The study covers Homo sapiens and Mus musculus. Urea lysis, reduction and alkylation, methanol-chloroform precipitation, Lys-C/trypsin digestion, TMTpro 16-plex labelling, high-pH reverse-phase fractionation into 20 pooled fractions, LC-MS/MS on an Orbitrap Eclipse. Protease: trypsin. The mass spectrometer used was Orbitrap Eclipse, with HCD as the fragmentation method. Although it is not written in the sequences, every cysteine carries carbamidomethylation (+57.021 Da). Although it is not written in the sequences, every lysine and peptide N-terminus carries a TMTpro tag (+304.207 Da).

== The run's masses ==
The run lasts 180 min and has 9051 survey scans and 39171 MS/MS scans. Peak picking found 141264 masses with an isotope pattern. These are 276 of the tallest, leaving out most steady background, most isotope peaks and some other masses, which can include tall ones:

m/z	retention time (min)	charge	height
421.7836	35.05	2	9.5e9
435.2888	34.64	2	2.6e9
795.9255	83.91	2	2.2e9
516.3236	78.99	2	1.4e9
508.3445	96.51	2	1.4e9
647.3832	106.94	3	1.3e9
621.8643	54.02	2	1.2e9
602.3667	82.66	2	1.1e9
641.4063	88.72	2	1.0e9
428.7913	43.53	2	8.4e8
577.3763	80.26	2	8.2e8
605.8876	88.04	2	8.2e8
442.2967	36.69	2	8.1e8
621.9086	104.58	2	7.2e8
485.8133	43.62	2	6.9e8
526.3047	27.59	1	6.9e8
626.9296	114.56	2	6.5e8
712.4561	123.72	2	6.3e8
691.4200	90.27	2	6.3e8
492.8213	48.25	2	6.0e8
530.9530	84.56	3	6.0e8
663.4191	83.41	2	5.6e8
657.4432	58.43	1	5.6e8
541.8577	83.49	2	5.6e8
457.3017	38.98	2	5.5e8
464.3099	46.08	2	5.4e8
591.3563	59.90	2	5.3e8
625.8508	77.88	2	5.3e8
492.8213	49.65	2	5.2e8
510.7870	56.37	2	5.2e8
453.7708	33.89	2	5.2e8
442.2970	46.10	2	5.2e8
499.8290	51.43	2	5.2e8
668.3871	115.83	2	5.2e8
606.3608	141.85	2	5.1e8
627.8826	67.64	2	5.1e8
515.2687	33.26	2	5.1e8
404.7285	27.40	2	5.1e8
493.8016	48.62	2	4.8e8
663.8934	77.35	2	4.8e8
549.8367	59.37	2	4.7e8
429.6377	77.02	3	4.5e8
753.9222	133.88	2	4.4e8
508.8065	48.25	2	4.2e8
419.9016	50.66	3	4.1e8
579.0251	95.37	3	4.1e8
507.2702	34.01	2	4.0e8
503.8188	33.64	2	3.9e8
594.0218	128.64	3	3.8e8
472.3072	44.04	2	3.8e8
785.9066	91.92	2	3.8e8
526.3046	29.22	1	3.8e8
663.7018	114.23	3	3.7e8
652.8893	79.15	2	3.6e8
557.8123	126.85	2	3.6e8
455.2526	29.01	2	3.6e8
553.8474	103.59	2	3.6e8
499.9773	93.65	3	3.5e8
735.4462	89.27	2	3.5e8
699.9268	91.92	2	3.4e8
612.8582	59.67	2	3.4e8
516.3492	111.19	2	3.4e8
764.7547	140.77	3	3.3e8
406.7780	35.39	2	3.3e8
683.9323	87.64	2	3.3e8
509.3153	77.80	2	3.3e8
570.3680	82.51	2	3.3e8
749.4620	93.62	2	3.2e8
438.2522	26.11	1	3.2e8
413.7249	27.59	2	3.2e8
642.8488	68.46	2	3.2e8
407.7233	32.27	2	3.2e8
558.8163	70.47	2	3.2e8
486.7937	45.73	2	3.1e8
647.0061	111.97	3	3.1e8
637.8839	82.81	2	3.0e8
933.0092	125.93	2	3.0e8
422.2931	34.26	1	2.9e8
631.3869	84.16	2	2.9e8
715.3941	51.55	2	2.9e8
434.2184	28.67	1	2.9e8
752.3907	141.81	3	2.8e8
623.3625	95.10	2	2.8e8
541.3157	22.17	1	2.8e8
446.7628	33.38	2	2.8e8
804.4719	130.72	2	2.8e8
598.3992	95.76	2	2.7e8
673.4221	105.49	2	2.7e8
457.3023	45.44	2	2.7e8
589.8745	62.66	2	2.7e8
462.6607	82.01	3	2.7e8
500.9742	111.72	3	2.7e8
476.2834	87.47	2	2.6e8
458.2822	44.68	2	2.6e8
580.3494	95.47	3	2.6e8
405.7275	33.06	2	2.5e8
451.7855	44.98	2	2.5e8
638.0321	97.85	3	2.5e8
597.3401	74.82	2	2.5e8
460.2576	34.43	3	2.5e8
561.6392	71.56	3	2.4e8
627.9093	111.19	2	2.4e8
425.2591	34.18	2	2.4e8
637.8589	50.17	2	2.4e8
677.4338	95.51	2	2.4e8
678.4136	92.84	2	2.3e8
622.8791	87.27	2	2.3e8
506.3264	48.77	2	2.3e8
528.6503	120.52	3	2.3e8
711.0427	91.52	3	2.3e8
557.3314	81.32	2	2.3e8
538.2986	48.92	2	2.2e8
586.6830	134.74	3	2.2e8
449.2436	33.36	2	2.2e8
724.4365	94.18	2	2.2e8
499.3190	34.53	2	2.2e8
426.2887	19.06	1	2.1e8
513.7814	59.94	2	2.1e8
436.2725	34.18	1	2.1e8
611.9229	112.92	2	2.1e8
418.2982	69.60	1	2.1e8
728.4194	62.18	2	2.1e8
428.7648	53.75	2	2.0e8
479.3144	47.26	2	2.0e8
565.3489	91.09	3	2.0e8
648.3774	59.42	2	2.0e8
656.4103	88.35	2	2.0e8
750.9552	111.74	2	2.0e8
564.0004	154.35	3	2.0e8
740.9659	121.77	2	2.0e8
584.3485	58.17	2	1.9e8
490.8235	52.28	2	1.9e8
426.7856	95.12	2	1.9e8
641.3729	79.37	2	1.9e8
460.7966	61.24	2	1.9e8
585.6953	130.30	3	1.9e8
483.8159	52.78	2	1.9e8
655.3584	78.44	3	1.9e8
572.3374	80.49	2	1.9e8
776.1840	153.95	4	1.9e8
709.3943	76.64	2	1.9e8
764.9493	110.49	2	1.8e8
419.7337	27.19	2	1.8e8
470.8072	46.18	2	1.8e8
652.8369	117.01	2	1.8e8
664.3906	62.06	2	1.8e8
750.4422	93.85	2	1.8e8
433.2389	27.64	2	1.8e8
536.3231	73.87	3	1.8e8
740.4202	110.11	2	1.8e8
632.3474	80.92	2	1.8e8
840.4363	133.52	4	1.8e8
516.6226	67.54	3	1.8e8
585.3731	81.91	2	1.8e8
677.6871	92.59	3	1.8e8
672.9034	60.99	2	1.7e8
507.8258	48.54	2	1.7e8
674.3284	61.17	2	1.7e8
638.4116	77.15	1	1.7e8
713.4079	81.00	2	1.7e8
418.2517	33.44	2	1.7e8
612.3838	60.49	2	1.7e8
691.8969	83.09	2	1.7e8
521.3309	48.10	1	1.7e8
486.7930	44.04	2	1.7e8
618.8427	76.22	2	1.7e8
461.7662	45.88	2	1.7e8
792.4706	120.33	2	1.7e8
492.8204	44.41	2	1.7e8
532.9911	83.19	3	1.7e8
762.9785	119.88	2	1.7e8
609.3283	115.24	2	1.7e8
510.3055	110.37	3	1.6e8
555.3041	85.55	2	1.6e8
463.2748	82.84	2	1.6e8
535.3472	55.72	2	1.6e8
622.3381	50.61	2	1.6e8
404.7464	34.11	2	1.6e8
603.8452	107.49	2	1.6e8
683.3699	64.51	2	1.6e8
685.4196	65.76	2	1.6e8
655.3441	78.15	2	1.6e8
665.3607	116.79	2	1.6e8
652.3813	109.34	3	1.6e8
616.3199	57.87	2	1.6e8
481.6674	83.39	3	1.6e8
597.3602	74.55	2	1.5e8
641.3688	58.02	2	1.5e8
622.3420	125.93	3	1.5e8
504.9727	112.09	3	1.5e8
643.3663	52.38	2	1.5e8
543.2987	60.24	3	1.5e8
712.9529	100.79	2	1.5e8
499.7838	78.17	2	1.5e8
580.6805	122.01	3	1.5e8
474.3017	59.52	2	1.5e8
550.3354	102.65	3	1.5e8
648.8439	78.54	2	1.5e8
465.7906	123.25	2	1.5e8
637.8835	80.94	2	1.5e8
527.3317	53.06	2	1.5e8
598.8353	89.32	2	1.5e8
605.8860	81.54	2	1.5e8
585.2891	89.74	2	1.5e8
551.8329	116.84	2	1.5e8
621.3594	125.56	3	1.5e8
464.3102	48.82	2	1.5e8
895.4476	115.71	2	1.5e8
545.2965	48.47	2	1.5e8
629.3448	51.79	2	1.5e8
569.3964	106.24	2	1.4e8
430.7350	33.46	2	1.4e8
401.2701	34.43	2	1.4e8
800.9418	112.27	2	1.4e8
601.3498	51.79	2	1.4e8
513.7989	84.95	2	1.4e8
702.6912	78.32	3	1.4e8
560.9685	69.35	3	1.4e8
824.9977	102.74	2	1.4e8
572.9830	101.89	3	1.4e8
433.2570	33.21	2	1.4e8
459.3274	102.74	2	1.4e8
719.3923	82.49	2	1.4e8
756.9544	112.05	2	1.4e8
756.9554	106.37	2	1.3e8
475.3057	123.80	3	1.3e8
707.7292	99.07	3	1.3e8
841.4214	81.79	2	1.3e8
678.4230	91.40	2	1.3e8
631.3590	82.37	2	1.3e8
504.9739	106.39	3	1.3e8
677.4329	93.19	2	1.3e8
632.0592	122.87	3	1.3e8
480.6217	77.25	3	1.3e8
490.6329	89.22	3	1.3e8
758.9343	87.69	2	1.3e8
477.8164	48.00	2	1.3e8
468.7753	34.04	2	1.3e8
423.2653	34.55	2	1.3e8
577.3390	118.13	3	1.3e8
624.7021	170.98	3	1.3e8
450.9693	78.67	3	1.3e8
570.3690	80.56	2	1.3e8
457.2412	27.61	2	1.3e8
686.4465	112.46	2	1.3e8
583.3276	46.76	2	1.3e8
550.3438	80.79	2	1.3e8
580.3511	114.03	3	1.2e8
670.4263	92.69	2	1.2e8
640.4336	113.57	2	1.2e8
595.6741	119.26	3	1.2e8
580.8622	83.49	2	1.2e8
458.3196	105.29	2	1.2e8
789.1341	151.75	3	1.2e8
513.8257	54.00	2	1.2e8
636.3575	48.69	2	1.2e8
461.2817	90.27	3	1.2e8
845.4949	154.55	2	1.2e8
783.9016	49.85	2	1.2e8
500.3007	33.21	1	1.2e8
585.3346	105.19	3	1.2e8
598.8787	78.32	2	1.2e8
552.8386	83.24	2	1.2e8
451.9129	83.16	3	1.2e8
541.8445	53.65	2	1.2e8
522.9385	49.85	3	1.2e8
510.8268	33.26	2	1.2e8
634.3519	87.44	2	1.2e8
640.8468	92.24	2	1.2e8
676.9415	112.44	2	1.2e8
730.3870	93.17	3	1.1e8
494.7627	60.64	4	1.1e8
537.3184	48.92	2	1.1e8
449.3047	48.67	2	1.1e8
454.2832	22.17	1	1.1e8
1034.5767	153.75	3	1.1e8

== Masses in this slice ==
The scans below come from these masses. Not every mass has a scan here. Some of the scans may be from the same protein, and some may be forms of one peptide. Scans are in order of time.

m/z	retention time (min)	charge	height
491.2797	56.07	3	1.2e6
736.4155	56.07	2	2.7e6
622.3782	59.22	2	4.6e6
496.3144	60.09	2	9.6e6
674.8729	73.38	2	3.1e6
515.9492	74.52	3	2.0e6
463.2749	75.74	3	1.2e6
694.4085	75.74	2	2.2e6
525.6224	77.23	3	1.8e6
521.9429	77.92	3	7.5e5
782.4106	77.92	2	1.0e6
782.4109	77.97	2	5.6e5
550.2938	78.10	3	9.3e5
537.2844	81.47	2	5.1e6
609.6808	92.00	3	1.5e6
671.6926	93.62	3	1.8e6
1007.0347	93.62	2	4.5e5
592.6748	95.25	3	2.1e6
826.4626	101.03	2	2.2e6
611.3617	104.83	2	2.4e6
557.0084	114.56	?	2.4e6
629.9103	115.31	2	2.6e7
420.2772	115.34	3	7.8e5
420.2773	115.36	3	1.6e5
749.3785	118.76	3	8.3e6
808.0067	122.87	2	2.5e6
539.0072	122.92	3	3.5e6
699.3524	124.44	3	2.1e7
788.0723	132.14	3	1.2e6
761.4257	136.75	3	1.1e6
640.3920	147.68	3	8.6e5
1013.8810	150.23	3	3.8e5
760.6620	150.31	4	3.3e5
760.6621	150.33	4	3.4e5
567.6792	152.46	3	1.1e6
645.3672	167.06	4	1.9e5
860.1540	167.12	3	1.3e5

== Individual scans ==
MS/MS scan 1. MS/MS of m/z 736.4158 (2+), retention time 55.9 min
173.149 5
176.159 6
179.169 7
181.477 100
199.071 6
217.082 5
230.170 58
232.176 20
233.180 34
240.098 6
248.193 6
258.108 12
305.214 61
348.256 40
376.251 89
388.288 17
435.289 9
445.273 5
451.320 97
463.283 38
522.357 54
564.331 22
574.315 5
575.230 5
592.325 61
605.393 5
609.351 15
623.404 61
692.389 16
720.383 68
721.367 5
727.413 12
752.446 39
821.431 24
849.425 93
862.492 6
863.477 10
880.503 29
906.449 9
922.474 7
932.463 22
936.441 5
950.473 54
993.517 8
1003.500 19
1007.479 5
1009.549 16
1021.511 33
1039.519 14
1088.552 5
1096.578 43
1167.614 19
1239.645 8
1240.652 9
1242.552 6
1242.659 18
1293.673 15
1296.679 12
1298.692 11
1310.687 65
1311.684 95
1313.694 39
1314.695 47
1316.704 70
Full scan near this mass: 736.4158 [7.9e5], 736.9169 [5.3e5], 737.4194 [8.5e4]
Peak assignments: 451.320 = y1, 522.357 = y2, 623.404 = y3, 752.446 = y4, 880.503 = y5, 1009.549 = y6, 1096.578 = y7, 376.251 = b1, 463.283 = b2, 592.325 = b3, 720.383 = b4, 849.425 = b5, 950.473 = b6, 1021.511 = b7, 605.393 = y3-H2O, 862.492 = y5-H2O, 863.477 = y5-NH3, 445.273 = b2-H2O, 574.315 = b3-H2O, 932.463 = b6-H2O, 1003.500 = b7-H2O, 348.256 = a1, 435.289 = a2, 564.331 = a3, 692.389 = a4, 821.431 = a5, 922.474 = a6, 993.517 = a7, 727.413 = prec-H2O++, 199.071 = int SE-H2O, 217.082 = int SE, 240.098 = int EQ-H2O, 258.108 = int EQ, 305.214 = intact tag
Best match: ASEQETAK 99%

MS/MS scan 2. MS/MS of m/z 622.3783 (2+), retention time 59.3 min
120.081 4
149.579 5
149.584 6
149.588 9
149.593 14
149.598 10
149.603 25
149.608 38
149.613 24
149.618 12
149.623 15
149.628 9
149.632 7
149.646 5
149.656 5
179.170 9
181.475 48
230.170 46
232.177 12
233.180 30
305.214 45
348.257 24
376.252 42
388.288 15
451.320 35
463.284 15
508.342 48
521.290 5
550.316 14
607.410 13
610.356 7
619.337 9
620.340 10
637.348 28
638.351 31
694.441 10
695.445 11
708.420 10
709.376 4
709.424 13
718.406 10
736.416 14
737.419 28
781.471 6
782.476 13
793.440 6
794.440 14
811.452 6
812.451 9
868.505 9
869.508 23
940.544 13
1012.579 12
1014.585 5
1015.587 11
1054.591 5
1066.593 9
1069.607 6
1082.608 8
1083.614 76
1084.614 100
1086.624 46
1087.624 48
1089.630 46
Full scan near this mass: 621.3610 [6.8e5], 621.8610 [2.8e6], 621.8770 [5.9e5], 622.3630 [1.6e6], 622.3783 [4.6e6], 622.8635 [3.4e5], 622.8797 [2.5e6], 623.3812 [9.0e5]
Peak assignments: 451.320 = y1, 508.342 = y2, 607.410 = y3, 694.441 = y4, 781.471 = y5, 868.505 = y6, 376.252 = b1, 463.284 = b2, 550.316 = b3, 637.348 = b4, 736.416 = b5, 793.440 = b6, 619.337 = b4-H2O, 718.406 = b5-H2O, 348.257 = a1, 708.420 = a5, 305.214 = intact tag
Best match: ASSSVGK 99%

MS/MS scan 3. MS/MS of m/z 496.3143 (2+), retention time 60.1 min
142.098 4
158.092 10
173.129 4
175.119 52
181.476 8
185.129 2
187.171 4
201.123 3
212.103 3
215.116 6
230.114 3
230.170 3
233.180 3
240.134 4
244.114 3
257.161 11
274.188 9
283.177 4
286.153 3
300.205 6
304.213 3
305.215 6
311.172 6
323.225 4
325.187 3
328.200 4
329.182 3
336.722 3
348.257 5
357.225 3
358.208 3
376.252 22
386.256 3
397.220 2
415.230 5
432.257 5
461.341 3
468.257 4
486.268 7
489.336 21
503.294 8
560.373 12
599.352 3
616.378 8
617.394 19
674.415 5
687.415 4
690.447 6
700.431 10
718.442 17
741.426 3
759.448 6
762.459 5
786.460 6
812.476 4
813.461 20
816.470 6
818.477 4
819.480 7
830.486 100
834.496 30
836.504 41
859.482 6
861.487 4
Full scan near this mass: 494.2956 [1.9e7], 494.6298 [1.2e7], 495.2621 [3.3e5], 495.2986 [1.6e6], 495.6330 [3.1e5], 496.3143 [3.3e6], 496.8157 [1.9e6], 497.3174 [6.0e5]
Peak assignments: 175.119 = y1, 274.188 = y2, 432.257 = y4, 503.294 = y5, 616.378 = y6, 376.252 = b1, 489.336 = b2, 560.373 = b3, 617.394 = b4, 718.442 = b5, 158.092 = y1-NH3, 257.161 = y2-NH3, 357.225 = y3-H2O, 358.208 = y3-NH3, 415.230 = y4-NH3, 486.268 = y5-NH3, 599.352 = y6-NH3, 700.431 = b5-H2O, 348.257 = a1, 461.341 = a2, 690.447 = a5, 212.103 = int AGT-H2O, 230.114 = int AGT, 329.182 = int AGTV, 305.215 = intact tag
Best match: AIAGTVR 99%

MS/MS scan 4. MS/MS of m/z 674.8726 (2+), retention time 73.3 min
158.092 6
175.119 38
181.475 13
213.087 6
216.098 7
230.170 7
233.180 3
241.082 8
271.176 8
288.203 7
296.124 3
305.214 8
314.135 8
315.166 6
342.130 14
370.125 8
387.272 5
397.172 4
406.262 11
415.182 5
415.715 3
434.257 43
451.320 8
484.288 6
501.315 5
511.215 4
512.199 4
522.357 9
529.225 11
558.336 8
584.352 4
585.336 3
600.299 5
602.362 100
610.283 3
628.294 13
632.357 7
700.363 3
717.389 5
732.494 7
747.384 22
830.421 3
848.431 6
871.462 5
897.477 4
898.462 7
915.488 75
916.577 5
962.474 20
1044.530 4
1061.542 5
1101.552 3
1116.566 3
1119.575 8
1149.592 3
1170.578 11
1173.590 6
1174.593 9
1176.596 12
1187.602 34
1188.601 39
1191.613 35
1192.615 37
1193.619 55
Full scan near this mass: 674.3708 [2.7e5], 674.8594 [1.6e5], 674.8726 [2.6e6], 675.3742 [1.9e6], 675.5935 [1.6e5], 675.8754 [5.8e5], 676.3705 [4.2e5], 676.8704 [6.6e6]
Peak assignments: 175.119 = y1, 288.203 = y2, 387.272 = y3, 501.315 = y4, 602.362 = y5, 717.389 = y6, 915.488 = y8, 434.257 = b1, 632.357 = b3, 747.384 = b4, 848.431 = b5, 962.474 = b6, 1061.542 = b7, 158.092 = y1-NH3, 271.176 = y2-NH3, 484.288 = y4-NH3, 584.352 = y5-H2O, 585.336 = y5-NH3, 700.363 = y6-NH3, 897.477 = y8-H2O, 898.462 = y8-NH3, 830.421 = b5-H2O, 406.262 = a1, 216.098 = int TN, 296.124 = int PTD-H2O, 314.135 = int PTD, 315.166 = int TNV, 415.182 = int PTDT, 529.225 = int PTDTN, 628.294 = int PTDTNV, 305.214 = intact tag
Best match: EPTDTNVLR 99%

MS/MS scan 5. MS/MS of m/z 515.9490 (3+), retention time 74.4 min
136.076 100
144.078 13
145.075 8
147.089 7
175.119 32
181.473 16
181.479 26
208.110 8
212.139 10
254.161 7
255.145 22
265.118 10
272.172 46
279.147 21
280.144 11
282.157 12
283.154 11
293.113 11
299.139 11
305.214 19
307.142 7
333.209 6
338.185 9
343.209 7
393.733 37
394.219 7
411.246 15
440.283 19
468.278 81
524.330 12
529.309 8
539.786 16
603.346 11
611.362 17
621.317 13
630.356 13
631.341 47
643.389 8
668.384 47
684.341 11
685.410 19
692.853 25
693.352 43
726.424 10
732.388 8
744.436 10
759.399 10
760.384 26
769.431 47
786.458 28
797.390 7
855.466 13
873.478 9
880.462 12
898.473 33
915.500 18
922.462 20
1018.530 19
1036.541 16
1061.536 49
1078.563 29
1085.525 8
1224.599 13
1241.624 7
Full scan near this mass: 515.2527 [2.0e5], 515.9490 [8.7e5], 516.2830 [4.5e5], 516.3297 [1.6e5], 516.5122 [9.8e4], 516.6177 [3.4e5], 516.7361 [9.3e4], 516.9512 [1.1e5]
Peak assignments: 175.119 = y1, 272.172 = y2, 685.410 = y6, 343.209 = y6++, 786.458 = y7, 393.733 = y7++, 915.500 = y8, 1078.563 = y9, 539.786 = y9++, 468.278 = b1, 631.341 = b2, 760.384 = b3, 254.161 = y2-H2O, 255.145 = y2-NH3, 411.246 = y3-NH3, 524.330 = y4-NH3, 611.362 = y5-NH3, 668.384 = y6-NH3, 769.431 = y7-NH3, 898.473 = y8-NH3, 1061.536 = y9-NH3, 440.283 = a1, 603.346 = a2, 732.388 = a3, 265.118 = int YE-CO, 293.113 = int YE, 136.076 = imm. Y, 305.214 = intact tag
Best match: YYETGSIRPR 99%

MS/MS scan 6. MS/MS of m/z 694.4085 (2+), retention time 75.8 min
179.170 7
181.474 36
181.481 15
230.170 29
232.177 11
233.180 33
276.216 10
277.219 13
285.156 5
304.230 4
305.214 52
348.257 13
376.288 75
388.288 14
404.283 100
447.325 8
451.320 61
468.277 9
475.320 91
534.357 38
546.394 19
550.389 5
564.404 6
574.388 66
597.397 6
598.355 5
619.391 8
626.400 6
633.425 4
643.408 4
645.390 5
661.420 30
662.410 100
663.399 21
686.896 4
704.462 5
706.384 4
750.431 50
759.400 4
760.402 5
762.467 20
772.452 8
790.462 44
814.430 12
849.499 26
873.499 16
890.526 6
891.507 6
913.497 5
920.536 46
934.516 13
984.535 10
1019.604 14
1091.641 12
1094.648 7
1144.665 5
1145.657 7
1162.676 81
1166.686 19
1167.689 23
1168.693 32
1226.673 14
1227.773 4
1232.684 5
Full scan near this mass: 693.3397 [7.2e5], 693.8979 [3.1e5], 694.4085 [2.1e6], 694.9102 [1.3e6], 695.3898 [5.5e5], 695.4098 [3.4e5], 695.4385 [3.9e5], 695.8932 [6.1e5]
Peak assignments: 451.320 = y1, 598.355 = y2, 814.430 = y4, 913.497 = y5, 984.535 = y6, 404.283 = b1, 475.320 = b2, 574.388 = b3, 661.420 = b4, 790.462 = b5, 534.357 = y2-CH4SO, 663.399 = y3-CH4SO, 750.431 = y4-CH4SO, 849.499 = y5-CH4SO, 920.536 = y6-CH4SO, 643.408 = b4-H2O, 772.452 = b5-H2O, 873.499 = b6-CH4SO, 376.288 = a1, 447.325 = a2, 546.394 = a3, 633.425 = a4, 762.467 = a5, 662.410 = prec-CH4SO++, 305.214 = intact tag
Best match: VAVSEM(ox)K 99%

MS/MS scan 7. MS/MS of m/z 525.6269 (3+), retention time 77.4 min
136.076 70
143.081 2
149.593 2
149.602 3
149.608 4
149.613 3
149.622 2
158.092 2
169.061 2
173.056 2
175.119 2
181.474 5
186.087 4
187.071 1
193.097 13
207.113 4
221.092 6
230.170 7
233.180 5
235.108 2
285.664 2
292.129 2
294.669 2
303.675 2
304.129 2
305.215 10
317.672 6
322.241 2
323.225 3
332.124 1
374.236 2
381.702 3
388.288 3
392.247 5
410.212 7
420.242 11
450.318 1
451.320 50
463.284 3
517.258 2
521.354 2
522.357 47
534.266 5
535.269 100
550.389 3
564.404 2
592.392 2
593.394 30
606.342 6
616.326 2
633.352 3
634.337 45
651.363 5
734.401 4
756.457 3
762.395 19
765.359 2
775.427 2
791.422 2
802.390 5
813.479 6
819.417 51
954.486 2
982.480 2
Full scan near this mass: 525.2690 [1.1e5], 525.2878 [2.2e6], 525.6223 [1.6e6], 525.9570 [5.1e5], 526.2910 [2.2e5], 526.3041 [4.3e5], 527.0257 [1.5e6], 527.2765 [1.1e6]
Peak assignments: 451.320 = y1, 522.357 = y2, 593.394 = y3, 756.457 = y4, 813.479 = y5, 420.242 = b1, 535.269 = b2, 634.337 = b3, 762.395 = b4, 819.417 = b5, 982.480 = b6, 517.258 = b2-H2O, 616.326 = b3-H2O, 802.390 = b5-NH3, 392.247 = a1, 606.342 = a3, 734.401 = a4, 791.422 = a5, 954.486 = a6, 143.081 = int AA, 158.092 = int QG-CO, 186.087 = int QG, 193.097 = int GY-CO, 207.113 = int YA-CO, 221.092 = int GY, 235.108 = int YA, 292.129 = int GYA, 136.076 = imm. Y, 305.215 = intact tag
Best match: DDVQGYAAK 99%

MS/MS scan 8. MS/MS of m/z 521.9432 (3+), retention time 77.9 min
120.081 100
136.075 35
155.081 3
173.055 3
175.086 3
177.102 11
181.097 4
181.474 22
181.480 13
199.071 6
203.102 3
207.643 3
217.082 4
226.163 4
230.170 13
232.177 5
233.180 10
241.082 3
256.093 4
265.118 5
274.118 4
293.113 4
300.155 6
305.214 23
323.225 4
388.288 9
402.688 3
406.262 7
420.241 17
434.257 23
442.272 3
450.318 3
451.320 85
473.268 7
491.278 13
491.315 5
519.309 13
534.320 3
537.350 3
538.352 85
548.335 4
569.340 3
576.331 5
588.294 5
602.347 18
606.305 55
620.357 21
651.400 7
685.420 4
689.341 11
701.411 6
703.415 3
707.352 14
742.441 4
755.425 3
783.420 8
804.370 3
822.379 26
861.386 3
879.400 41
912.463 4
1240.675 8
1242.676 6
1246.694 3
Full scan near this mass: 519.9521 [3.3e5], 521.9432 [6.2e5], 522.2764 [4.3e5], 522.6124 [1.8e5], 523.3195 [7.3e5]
Peak assignments: 451.320 = y1, 226.163 = y1++, 538.352 = y2, 685.420 = y3, 742.441 = y4, 434.257 = b1, 491.278 = b2, 606.305 = b3, 707.352 = b4, 822.379 = b5, 879.400 = b6, 473.268 = b2-H2O, 588.294 = b3-H2O, 689.341 = b4-H2O, 804.370 = b5-H2O, 861.386 = b6-H2O, 406.262 = a1, 173.055 = int GD, 199.071 = int DT-H2O, 217.082 = int DT, 120.081 = imm. F, 305.214 = intact tag
Best match: EGDTDGFSK 99%
Probable second peptide in the scan: DVTYEEAK [z=3] - 519.309 = b2, 620.357 = b3, 651.400 = y3, 783.420 = b4, 912.463 = b5

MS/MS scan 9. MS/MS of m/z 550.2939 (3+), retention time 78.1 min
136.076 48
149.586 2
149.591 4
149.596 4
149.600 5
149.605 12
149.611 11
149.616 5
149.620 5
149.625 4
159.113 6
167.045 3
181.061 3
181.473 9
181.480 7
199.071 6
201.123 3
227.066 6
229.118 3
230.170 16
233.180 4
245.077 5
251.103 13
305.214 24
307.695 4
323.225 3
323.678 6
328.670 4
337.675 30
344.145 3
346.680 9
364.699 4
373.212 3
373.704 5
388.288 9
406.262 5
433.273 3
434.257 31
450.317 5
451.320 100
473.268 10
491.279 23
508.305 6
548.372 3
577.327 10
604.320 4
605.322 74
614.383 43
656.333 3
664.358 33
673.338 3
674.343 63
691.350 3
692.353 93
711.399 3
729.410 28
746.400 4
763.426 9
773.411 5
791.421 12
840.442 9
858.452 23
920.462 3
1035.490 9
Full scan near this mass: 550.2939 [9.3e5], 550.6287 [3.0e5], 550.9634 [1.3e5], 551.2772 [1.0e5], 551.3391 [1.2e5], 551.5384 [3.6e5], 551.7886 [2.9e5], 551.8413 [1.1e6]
Peak assignments: 451.320 = y1, 614.383 = y2, 307.695 = y2++, 729.410 = y3, 858.452 = y4, 434.257 = b1, 491.279 = b2, 605.322 = b3, 692.353 = b4, 791.421 = b5, 920.462 = b6, 1035.490 = b7, 711.399 = y3-H2O, 840.442 = y4-H2O, 473.268 = b2-H2O, 674.343 = b4-H2O, 773.411 = b5-H2O, 406.262 = a1, 577.327 = a3, 664.358 = a4, 763.426 = a5, 201.123 = int VE-CO, 227.066 = int ED-H2O, 229.118 = int VE, 245.077 = int ED, 344.145 = int VED, 136.076 = imm. Y, 305.214 = intact tag
Best match: EGNSVEDYK 99%

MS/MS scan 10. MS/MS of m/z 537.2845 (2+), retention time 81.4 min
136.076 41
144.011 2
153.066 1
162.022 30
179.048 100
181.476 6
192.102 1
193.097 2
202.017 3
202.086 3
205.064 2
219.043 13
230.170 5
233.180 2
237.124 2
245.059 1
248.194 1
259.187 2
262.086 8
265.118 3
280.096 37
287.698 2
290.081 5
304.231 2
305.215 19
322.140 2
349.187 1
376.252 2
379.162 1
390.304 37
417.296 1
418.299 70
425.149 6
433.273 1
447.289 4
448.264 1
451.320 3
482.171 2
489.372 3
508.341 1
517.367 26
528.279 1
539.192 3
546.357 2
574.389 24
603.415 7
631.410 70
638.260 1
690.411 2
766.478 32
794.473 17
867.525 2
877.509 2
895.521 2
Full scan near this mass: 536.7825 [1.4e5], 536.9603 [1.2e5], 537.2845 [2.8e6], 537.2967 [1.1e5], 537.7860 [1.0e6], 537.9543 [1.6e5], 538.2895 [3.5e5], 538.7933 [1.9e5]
Peak assignments: 179.048 = y1, 280.096 = y2, 418.299 = b1, 517.367 = b2, 574.389 = b3, 631.410 = b4, 794.473 = b5, 895.521 = b6, 262.086 = y2-H2O, 425.149 = y3-H2O, 482.171 = y4-H2O, 539.192 = y5-H2O, 638.260 = y6-H2O, 877.509 = b6-H2O, 390.304 = a1, 489.372 = a2, 603.415 = a4, 766.478 = a5, 867.525 = a6, 528.279 = prec-H2O++, 237.124 = int YT-CO, 265.118 = int YT, 322.140 = int GYT, 379.162 = int GGYT, 136.076 = imm. Y, 305.215 = intact tag
Best match: IVGGYTC 99%

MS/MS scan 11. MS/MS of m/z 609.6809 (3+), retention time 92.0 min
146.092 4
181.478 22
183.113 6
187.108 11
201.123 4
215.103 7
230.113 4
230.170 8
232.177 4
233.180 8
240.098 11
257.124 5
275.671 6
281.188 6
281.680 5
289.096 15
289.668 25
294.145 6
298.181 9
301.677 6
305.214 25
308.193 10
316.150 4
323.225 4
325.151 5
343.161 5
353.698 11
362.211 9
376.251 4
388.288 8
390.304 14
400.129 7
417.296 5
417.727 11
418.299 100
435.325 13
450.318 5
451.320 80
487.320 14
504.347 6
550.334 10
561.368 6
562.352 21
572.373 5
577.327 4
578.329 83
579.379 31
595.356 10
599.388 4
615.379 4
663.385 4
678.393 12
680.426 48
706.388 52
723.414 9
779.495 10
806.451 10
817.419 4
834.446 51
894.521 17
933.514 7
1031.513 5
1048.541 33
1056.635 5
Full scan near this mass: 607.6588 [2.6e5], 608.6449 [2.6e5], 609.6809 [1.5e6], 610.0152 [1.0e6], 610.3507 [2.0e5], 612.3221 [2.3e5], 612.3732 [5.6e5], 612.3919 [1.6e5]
Peak assignments: 451.320 = y1, 579.379 = y2, 680.426 = y3, 779.495 = y4, 894.521 = y5, 418.299 = b1, 578.329 = b2, 706.388 = b3, 834.446 = b4, 933.514 = b5, 1048.541 = b6, 561.368 = y2-H2O, 562.352 = y2-NH3, 281.680 = y2-NH3++, 817.419 = b4-NH3, 1031.513 = b6-NH3, 390.304 = a1, 550.334 = a2, 678.393 = a3, 806.451 = a4, 183.113 = int VT-H2O, 187.108 = int VD-CO, 201.123 = int VT, 215.103 = int VD, 230.113 = int TQ, 257.124 = int QQ, 289.096 = int CQ, 316.150 = int DVT, 343.161 = int QVD, 305.214 = intact tag
Best match: LCQQVDVTQK 99%

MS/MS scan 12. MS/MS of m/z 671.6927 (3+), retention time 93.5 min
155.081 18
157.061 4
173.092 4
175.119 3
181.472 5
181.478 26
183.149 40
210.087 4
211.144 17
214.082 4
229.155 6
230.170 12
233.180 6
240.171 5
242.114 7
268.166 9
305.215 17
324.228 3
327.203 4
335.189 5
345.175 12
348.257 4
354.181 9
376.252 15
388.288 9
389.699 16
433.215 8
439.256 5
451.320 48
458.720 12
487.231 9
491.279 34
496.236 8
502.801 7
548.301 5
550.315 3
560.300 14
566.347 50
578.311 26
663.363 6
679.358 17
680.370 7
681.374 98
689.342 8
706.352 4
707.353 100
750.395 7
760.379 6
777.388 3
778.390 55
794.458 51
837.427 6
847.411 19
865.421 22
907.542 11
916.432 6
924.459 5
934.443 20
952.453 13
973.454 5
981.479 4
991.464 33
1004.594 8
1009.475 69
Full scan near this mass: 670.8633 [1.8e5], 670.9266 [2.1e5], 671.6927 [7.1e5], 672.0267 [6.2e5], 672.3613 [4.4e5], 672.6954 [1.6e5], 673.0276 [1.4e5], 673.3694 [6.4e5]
Peak assignments: 451.320 = y1, 566.347 = y2, 681.374 = y3, 794.458 = y4, 907.542 = y5, 1004.594 = y6, 502.801 = y6++, 376.252 = b1, 491.279 = b2, 578.311 = b3, 707.353 = b4, 778.390 = b5, 865.421 = b6, 952.453 = b7, 1009.475 = b8, 663.363 = y3-H2O, 560.300 = b3-H2O, 689.342 = b4-H2O, 760.379 = b5-H2O, 847.411 = b6-H2O, 934.443 = b7-H2O, 991.464 = b8-H2O, 348.257 = a1, 550.315 = a3, 679.358 = a4, 750.395 = a5, 837.427 = a6, 924.459 = a7, 981.479 = a8, 155.081 = int GP, 183.149 = int PL-CO, 211.144 = int PL, 242.114 = int SGP, 268.166 = int GPL, 324.228 = int PLL, 439.256 = int PLLD, 305.215 = intact tag
Best match: ADSEASSGPLLDDK 99%

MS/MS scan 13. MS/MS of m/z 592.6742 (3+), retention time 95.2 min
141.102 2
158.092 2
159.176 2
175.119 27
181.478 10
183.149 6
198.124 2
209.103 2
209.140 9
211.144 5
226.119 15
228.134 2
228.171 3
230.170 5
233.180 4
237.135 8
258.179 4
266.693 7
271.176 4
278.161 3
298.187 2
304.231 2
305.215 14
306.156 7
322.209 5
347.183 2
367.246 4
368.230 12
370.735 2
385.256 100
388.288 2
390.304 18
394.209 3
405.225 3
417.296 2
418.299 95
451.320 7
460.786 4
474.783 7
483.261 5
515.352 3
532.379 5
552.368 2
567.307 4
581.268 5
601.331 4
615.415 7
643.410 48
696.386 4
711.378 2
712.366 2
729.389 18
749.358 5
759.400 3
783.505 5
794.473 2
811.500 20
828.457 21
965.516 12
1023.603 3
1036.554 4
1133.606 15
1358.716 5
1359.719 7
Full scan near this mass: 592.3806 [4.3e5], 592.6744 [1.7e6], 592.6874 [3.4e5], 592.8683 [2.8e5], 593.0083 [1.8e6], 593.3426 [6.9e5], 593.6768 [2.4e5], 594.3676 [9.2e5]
Peak assignments: 175.119 = y1, 385.256 = y3, 601.331 = y5, 729.389 = y6, 828.457 = y7, 965.516 = y8, 483.261 = y8++, 1036.554 = y9, 1133.606 = y10, 567.307 = y10++, 1358.716 = y12, 418.299 = b1, 515.352 = b2, 643.410 = b3, 811.500 = b5, 474.783 = b6++, 696.386 = b10++, 158.092 = y1-NH3, 271.176 = y2-NH3, 367.246 = y3-H2O, 368.230 = y3-NH3, 711.378 = y6-H2O, 712.366 = y6-NH3, 794.473 = b5-NH3, 390.304 = a1, 615.415 = a3, 783.505 = a5, 183.149 = int PL-CO, 198.124 = int PQ-CO, 209.103 = int AH, 209.140 = int HV-CO, 211.144 = int PL, 226.119 = int PQ, 228.134 = int VQ, 237.135 = int HV, 306.156 = int PAH, 394.209 = int PQPA, 405.225 = int PAHV, 305.215 = intact tag, 1359.719 = y12 M+1
Best match: LPQPAHVQTDPLR 99%

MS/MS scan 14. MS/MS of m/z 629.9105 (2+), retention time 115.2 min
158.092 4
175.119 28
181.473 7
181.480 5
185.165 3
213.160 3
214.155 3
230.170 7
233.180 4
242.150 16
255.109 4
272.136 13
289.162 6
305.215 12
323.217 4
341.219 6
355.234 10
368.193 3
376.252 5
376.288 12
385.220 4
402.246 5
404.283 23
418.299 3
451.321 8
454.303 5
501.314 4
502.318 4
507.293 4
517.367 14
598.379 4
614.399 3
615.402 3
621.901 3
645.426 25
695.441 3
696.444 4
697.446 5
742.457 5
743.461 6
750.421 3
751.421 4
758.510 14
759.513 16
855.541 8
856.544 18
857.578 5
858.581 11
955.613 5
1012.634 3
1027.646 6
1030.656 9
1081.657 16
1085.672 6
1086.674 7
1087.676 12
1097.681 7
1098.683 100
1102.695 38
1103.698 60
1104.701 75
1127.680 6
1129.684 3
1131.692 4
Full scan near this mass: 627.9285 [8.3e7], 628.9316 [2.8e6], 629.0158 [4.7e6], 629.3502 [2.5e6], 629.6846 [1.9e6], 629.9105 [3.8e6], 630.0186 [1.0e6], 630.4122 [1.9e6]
Peak assignments: 175.119 = y1, 289.162 = y2, 402.246 = y3, 501.314 = y4, 614.399 = y5, 742.457 = y6, 855.541 = y7, 404.283 = b1, 517.367 = b2, 645.426 = b3, 758.510 = b4, 857.578 = b5, 158.092 = y1-NH3, 272.136 = y2-NH3, 385.220 = y3-NH3, 376.288 = a1, 341.219 = int QIV, 355.234 = int IQI, 454.303 = int IQIV, 305.215 = intact tag
Best match: VIQIVINR 99%

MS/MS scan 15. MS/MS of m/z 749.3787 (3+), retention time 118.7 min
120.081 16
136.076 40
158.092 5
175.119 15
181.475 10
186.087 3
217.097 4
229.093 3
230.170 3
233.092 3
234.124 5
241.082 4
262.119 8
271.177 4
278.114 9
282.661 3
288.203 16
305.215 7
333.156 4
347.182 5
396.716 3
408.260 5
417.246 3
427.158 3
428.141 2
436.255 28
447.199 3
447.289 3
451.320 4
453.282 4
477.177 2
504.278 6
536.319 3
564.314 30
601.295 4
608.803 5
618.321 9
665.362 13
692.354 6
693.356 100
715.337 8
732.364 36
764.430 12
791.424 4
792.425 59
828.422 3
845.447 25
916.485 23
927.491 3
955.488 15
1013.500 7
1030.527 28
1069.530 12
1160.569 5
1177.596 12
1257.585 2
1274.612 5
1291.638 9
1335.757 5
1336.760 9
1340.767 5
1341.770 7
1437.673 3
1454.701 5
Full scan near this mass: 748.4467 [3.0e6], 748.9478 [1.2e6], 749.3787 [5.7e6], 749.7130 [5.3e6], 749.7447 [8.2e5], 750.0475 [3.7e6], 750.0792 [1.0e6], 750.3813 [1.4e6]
Peak assignments: 175.119 = y1, 288.203 = y2, 417.246 = y3, 504.278 = y4, 618.321 = y5, 732.364 = y6, 845.447 = y7, 916.485 = y8, 1030.527 = y9, 1177.596 = y10, 1291.638 = y11, 1454.701 = y12, 436.255 = b1, 564.314 = b2, 693.356 = b3, 792.425 = b4, 955.488 = b5, 1069.530 = b6, 158.092 = y1-NH3, 271.177 = y2-NH3, 601.295 = y5-NH3, 715.337 = y6-NH3, 828.422 = y7-NH3, 1013.500 = y9-NH3, 1160.569 = y10-NH3, 1274.612 = y11-NH3, 1437.673 = y12-NH3, 408.260 = a1, 536.319 = a2, 665.362 = a3, 764.430 = a4, 927.491 = a5, 186.087 = int NA, 229.093 = int NN, 234.124 = int NF-CO, 262.119 = int NF, 278.114 = int YN, 333.156 = int FNA, 447.199 = int NFNA, 120.081 = imm. F, 136.076 = imm. Y, 305.215 = intact tag
Best match: MQEVYNFNAINNSEIR 99%

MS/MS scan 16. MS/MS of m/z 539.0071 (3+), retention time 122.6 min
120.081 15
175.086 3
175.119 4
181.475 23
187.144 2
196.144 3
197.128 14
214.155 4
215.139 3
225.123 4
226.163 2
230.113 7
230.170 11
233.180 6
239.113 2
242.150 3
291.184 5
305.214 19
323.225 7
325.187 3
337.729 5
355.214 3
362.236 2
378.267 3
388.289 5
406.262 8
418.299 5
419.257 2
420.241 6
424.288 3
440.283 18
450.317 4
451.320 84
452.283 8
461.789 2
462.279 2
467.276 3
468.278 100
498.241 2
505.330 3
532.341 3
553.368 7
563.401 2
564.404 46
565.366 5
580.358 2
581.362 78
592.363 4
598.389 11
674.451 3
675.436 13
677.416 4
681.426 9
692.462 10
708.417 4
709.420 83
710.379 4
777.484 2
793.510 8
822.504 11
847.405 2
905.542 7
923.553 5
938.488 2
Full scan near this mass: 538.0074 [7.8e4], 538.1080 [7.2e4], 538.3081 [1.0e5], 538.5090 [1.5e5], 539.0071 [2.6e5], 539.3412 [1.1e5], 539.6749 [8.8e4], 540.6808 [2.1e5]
Peak assignments: 451.320 = y1, 226.163 = y1++, 564.404 = y2, 692.462 = y3, 793.510 = y4, 468.278 = b1, 581.362 = b2, 709.420 = b3, 822.504 = b4, 923.553 = b5, 674.451 = y3-H2O, 675.436 = y3-NH3, 565.366 = y7-H2O++, 905.542 = b5-H2O, 440.283 = a1, 553.368 = a2, 681.426 = a3, 187.144 = int LT-CO, 197.128 = int LT-H2O, 214.155 = int IQ-CO, 215.139 = int LT, 230.113 = int TQ, 242.150 = int IQ, 305.214 = intact tag
Best match: YIQLTQLK 99%

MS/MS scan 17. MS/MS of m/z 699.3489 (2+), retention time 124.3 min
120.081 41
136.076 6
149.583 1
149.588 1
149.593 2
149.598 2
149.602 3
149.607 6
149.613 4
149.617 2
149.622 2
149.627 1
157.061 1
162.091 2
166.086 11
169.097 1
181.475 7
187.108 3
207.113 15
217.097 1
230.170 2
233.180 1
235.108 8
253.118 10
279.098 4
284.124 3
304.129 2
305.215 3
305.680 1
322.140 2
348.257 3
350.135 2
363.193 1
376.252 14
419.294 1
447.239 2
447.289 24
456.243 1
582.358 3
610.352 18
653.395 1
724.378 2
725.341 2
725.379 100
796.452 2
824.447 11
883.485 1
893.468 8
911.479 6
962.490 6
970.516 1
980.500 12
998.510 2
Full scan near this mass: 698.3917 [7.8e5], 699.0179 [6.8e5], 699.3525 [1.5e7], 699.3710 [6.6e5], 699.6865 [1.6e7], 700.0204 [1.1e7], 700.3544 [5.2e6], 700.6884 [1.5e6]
Peak assignments: 166.086 = y1, 253.118 = y2, 376.252 = b1, 447.289 = b2, 610.352 = b3, 725.379 = b4, 824.447 = b5, 911.479 = b6, 998.510 = b7, 235.108 = y2-H2O, 893.468 = b6-H2O, 980.500 = b7-H2O, 348.257 = a1, 419.294 = a2, 582.358 = a3, 796.452 = a5, 883.485 = a6, 970.516 = a7, 169.097 = int VS-H2O, 187.108 = int VS, 279.098 = int YD, 304.129 = int SSF-H2O, 322.140 = int SSF, 350.135 = int AYD, 120.081 = imm. F, 136.076 = imm. Y, 305.215 = intact tag
Best match: AAYDVSSFSF 99%

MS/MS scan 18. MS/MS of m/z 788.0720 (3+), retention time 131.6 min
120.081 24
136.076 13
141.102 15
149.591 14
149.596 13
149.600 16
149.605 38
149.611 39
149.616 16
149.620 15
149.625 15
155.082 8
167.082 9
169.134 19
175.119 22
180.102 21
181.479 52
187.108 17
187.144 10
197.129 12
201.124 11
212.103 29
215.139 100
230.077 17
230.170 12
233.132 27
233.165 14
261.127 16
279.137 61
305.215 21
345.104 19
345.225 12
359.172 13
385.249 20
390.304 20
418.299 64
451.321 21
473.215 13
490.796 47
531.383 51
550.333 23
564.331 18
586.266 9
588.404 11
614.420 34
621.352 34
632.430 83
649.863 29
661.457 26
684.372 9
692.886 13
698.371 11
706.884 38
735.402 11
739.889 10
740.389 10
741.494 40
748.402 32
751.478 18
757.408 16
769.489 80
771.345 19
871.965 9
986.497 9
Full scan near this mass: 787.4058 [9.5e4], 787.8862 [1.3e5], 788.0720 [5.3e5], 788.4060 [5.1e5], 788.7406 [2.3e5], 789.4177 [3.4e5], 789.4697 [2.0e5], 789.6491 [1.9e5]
Peak assignments: 279.137 = y2, 418.299 = b1, 531.383 = b2, 632.430 = b3, 769.489 = b4, 385.249 = b4++, 490.796 = b6++, 564.331 = b7++, 621.352 = b8++, 649.863 = b9++, 706.884 = b10++, 757.408 = b11++, 215.139 = y2-CH4SO, 261.127 = y2-H2O, 614.420 = b3-H2O, 751.478 = b4-H2O, 698.371 = b10-NH3++, 748.402 = b11-H2O++, 390.304 = a1, 741.494 = a4, 212.103 = int PN, 230.077 = int DN, 345.104 = int DND, 359.172 = int PNF, 473.215 = int PNFN, 120.081 = imm. F, 305.215 = intact tag
Best match: IITHPNFNGNTLDNDIM(ox)L 99%

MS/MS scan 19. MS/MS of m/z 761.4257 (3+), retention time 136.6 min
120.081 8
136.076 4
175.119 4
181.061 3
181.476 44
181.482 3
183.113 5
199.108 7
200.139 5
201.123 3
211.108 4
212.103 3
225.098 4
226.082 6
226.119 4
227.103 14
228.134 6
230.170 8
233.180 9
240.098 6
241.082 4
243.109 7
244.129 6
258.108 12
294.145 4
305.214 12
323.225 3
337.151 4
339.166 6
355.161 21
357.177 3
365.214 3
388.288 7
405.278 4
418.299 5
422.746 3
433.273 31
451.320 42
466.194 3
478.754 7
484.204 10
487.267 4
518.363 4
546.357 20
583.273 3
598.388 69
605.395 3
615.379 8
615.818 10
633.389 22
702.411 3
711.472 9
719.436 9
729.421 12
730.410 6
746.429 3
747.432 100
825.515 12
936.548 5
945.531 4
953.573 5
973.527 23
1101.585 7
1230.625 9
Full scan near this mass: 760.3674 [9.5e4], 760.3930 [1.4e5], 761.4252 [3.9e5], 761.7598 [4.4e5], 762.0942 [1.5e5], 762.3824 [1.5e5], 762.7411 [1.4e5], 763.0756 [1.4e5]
Peak assignments: 451.320 = y1, 598.388 = y2, 711.472 = y3, 825.515 = y4, 953.573 = y5, 433.273 = b1, 546.357 = b2, 633.389 = b3, 747.432 = b4, 973.527 = b6, 1101.585 = b7, 1230.625 = b8, 936.548 = y5-NH3, 615.379 = b3-H2O, 729.421 = b4-H2O, 730.410 = b4-NH3, 405.278 = a1, 518.363 = a2, 605.395 = a3, 719.436 = a4, 945.531 = a6, 183.113 = int LS-H2O, 199.108 = int PQ(deam)-CO, 200.139 = int VQ-CO, 201.123 = int LS, 212.103 = int NP, 227.103 = int PQ(deam), 228.134 = int VQ, 243.109 = int QN, 258.108 = int Q(deam)Q, 339.166 = int QEV-H2O, 355.161 = int PQ(deam)Q, 357.177 = int QEV, 484.204 = int PQ(deam)QE, 583.273 = int PQ(deam)QEV, 120.081 = imm. F, 305.214 = intact tag
Best match: QLSNPQ(deam)QEVQNIFK 98%

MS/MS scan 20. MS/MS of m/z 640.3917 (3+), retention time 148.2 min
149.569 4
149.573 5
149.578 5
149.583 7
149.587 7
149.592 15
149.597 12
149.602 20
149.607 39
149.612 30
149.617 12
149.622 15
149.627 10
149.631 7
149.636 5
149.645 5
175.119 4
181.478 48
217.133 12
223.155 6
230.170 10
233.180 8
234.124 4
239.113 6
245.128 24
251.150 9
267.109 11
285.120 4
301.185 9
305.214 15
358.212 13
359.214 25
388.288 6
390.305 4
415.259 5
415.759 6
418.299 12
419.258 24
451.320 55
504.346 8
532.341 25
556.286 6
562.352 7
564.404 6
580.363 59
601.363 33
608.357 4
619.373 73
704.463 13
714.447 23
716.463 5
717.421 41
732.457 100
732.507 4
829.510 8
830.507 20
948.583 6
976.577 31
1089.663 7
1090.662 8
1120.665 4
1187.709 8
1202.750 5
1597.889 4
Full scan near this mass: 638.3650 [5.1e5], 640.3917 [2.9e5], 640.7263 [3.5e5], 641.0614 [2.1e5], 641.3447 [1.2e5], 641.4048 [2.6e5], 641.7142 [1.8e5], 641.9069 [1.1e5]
Peak assignments: 451.320 = y1, 580.363 = y2, 717.421 = y3, 359.214 = y3++, 830.507 = y4, 415.759 = y4++, 1090.662 = y6, 1187.709 = y7, 419.258 = b1, 532.341 = b2, 619.373 = b3, 732.457 = b4, 829.510 = b5, 976.577 = b6, 1089.663 = b7, 1202.750 = b8, 562.352 = y2-H2O, 601.363 = b3-H2O, 714.447 = b4-H2O, 504.346 = a2, 704.463 = a4, 948.583 = a6, 217.133 = int PF-CO, 223.155 = int LH-CO, 239.113 = int HE-CO, 245.128 = int PF, 251.150 = int LH, 267.109 = int HE, 358.212 = int LPF, 608.357 = int PFILH, 305.214 = intact tag
Best match: NLSLPFILHEK 99%

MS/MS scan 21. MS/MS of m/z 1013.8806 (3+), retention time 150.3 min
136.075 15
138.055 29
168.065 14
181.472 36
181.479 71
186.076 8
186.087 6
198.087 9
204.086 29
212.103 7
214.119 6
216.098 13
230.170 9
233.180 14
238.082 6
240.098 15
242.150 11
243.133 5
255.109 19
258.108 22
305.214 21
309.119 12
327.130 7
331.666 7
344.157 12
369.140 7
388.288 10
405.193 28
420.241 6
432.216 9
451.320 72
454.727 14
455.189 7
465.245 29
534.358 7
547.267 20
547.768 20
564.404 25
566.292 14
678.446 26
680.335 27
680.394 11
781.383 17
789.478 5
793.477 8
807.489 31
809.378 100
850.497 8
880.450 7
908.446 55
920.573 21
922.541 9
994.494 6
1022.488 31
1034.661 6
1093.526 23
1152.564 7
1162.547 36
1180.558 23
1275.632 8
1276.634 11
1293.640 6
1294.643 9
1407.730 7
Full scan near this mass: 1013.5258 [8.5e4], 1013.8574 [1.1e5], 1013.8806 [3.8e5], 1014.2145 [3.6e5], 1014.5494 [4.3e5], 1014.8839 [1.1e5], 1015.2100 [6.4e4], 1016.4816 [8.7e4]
Peak assignments: 451.320 = y1, 564.404 = y2, 678.446 = y3, 807.489 = y4, 920.573 = y5, 465.245 = b1, 566.292 = b2, 680.335 = b3, 809.378 = b4, 908.446 = b5, 1022.488 = b6, 1093.526 = b7, 1180.558 = b8, 1293.640 = b9, 789.478 = y4-H2O, 1162.547 = b8-H2O, 1275.632 = b9-H2O, 781.383 = a4, 880.450 = a5, 994.494 = a6, 1152.564 = a8, 186.087 = int NA, 198.087 = int TN-H2O, 214.119 = int VN, 216.098 = int TN, 240.098 = int QE-H2O, 242.150 = int LQ, 243.133 = int EI, 258.108 = int QE, 344.157 = int QSQ, 305.214 = intact tag, 1276.634 = b9-H2O M+1, 1294.643 = b9 M+1
Best match: CTNEVNASILQSQQEIIENLK 99%

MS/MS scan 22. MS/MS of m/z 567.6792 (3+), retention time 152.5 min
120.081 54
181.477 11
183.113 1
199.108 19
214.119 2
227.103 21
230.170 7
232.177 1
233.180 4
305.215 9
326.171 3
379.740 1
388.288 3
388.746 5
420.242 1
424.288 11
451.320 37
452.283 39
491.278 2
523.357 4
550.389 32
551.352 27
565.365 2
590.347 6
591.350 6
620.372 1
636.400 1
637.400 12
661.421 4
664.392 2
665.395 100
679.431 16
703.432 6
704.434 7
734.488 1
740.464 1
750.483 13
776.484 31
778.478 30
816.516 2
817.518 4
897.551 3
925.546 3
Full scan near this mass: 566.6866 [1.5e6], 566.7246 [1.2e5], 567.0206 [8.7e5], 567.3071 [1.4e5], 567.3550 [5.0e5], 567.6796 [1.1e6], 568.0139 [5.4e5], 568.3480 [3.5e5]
Peak assignments: 451.320 = y1, 550.389 = y2, 679.431 = y3, 776.484 = y4, 388.746 = y4++, 452.283 = b1, 551.352 = b2, 665.395 = b3, 778.478 = b4, 925.546 = b5, 661.421 = y3-H2O, 379.740 = y4-H2O++, 424.288 = a1, 523.357 = a2, 637.400 = a3, 750.483 = a4, 897.551 = a5, 199.108 = int PE-CO, 214.119 = int VN, 227.103 = int PE, 326.171 = int PEV, 120.081 = imm. F, 305.215 = intact tag
Best match: FVNLFPEVK 99%

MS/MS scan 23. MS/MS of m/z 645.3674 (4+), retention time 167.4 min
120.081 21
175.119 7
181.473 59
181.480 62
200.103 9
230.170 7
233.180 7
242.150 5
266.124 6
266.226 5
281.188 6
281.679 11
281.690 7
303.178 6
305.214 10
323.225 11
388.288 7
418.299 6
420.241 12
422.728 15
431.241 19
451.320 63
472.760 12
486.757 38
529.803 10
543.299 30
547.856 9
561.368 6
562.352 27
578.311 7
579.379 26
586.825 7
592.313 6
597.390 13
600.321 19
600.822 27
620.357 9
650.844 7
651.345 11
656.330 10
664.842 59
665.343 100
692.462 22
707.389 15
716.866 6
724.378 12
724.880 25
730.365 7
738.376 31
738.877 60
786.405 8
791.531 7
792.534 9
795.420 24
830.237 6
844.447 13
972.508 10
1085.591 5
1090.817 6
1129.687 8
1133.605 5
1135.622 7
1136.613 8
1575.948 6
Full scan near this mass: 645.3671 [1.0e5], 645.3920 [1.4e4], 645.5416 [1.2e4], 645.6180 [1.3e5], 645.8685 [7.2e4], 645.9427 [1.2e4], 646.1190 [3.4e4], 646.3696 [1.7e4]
Peak assignments: 451.320 = y1, 579.379 = y2, 692.462 = y3, 791.531 = y4, 420.241 = b1, 620.357 = b3, 707.389 = b4, 844.447 = b5, 422.728 = b5++, 972.508 = b6, 486.757 = b6++, 1085.591 = b7, 543.299 = b7++, 600.321 = b8++, 664.842 = b9++, 738.376 = b10++, 561.368 = y2-H2O, 562.352 = y2-NH3, 281.679 = y2-NH3++, 656.330 = b9-NH3++, 786.405 = b11-NH3++, 200.103 = int AQ, 242.150 = int QL, 266.124 = int HQ, 120.081 = imm. F, 305.214 = intact tag, 600.822 = b8++ M+1
Best match: DLSSHQLNEFLAQVLQK 99%

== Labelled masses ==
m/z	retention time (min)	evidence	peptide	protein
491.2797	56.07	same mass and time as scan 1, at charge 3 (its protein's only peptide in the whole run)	ASEQETAK	Ark2n (rests on one peptide)
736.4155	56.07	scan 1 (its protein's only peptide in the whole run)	ASEQETAK	Ark2n (rests on one peptide)
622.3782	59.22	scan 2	ASSSVGK	Fip1l1
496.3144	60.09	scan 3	AIAGTVR	Aco1
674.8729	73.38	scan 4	EPTDTNVLR	Ttc9b
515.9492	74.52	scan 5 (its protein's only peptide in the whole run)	YYETGSIRPR	Pax6 (rests on one peptide)
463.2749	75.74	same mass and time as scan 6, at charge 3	VAVSEM(ox)K	Aco1
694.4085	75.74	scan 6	VAVSEM(ox)K	Aco1
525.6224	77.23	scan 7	DDVQGYAAK	Ap2a2 (or a close relative)
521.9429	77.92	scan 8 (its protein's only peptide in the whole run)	EGDTDGFSK	Ophn1 (rests on one peptide)
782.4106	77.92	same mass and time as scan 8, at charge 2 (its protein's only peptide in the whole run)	EGDTDGFSK	Ophn1 (rests on one peptide)
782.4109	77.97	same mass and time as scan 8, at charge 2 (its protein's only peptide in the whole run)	EGDTDGFSK	Ophn1 (rests on one peptide)
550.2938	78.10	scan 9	EGNSVEDYK	Slitrk5
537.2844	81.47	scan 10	IVGGYTC	Trypsin (P00761) of Sus scrofa (or a close relative), a contaminant
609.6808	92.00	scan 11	LCQQVDVTQK	Mfn1
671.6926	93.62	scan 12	ADSEASSGPLLDDK	Srgap3
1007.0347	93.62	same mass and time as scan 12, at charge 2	ADSEASSGPLLDDK	Srgap3
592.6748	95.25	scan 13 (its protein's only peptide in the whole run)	LPQPAHVQTDPLR	Tlcd1 (rests on one peptide)
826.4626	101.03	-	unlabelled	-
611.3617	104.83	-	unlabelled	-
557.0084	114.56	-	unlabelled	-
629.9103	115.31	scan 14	VIQIVINR	Ap2a2
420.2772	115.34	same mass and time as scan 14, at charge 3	VIQIVINR	Ap2a2
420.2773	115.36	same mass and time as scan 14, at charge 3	VIQIVINR	Ap2a2
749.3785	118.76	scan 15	MQEVYNFNAINNSEIR	Lta4h
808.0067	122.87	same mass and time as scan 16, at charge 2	YIQLTQLK	Ttc9b
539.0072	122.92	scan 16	YIQLTQLK	Ttc9b
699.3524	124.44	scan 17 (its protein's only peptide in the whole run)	AAYDVSSFSF	Ykt6 (rests on one peptide)
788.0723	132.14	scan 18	IITHPNFNGNTLDNDIM(ox)L	Trypsin (P00761) of Sus scrofa, a contaminant
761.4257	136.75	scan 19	QLSNPQ(deam)QEVQNIFK	Ap2a2
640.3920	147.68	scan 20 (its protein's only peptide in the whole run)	NLSLPFILHEK	Slc7a2 (rests on one peptide)
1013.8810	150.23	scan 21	CTNEVNASILQSQQEIIENLK	Mfn1
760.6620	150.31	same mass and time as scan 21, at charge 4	CTNEVNASILQSQQEIIENLK	Mfn1
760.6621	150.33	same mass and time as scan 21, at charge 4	CTNEVNASILQSQQEIIENLK	Mfn1
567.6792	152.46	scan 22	FVNLFPEVK	Ap2a2
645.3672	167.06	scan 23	DLSSHQLNEFLAQVLQK	Lta4h
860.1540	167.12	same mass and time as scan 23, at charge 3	DLSSHQLNEFLAQVLQK	Lta4h

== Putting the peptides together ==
- Scans 3 and 6: 2 peptides of Cytoplasmic aconitate hydratase (Aco1, P28271). These scans cover residues 380-386 and 561-567 of its 889 residues.
- Scans 4 and 16: 2 peptides of Tetratricopeptide repeat protein 9B (Ttc9b, Q9D6E4). These scans cover residues 199-215 of its 239 residues.
- Scans 7, 14, 19 and 22: 4 peptides of AP-2 complex subunit alpha-2 (Ap2a2, P17427). These scans cover residues 464-480, 547-555 and 842-855 of its 938 residues. 1 of the peptides could also come from a close relative.
- Scans 10 and 18: 2 peptides of Trypsin (P00761, Sus scrofa), a common contaminant. These scans cover residues 9-15 and 78-95 of its 231 residues. 1 of the peptides could also come from a close relative.
- Scans 11 and 21: 2 peptides of Mitofusin-1 (Mfn1, Q811U4). These scans cover residues 461-481 and 680-689 of its 741 residues.
- Scans 15 and 23: 2 peptides of Leukotriene A-4 hydrolase (Lta4h, P24527). These scans cover residues 494-510 and 521-536 of its 611 residues.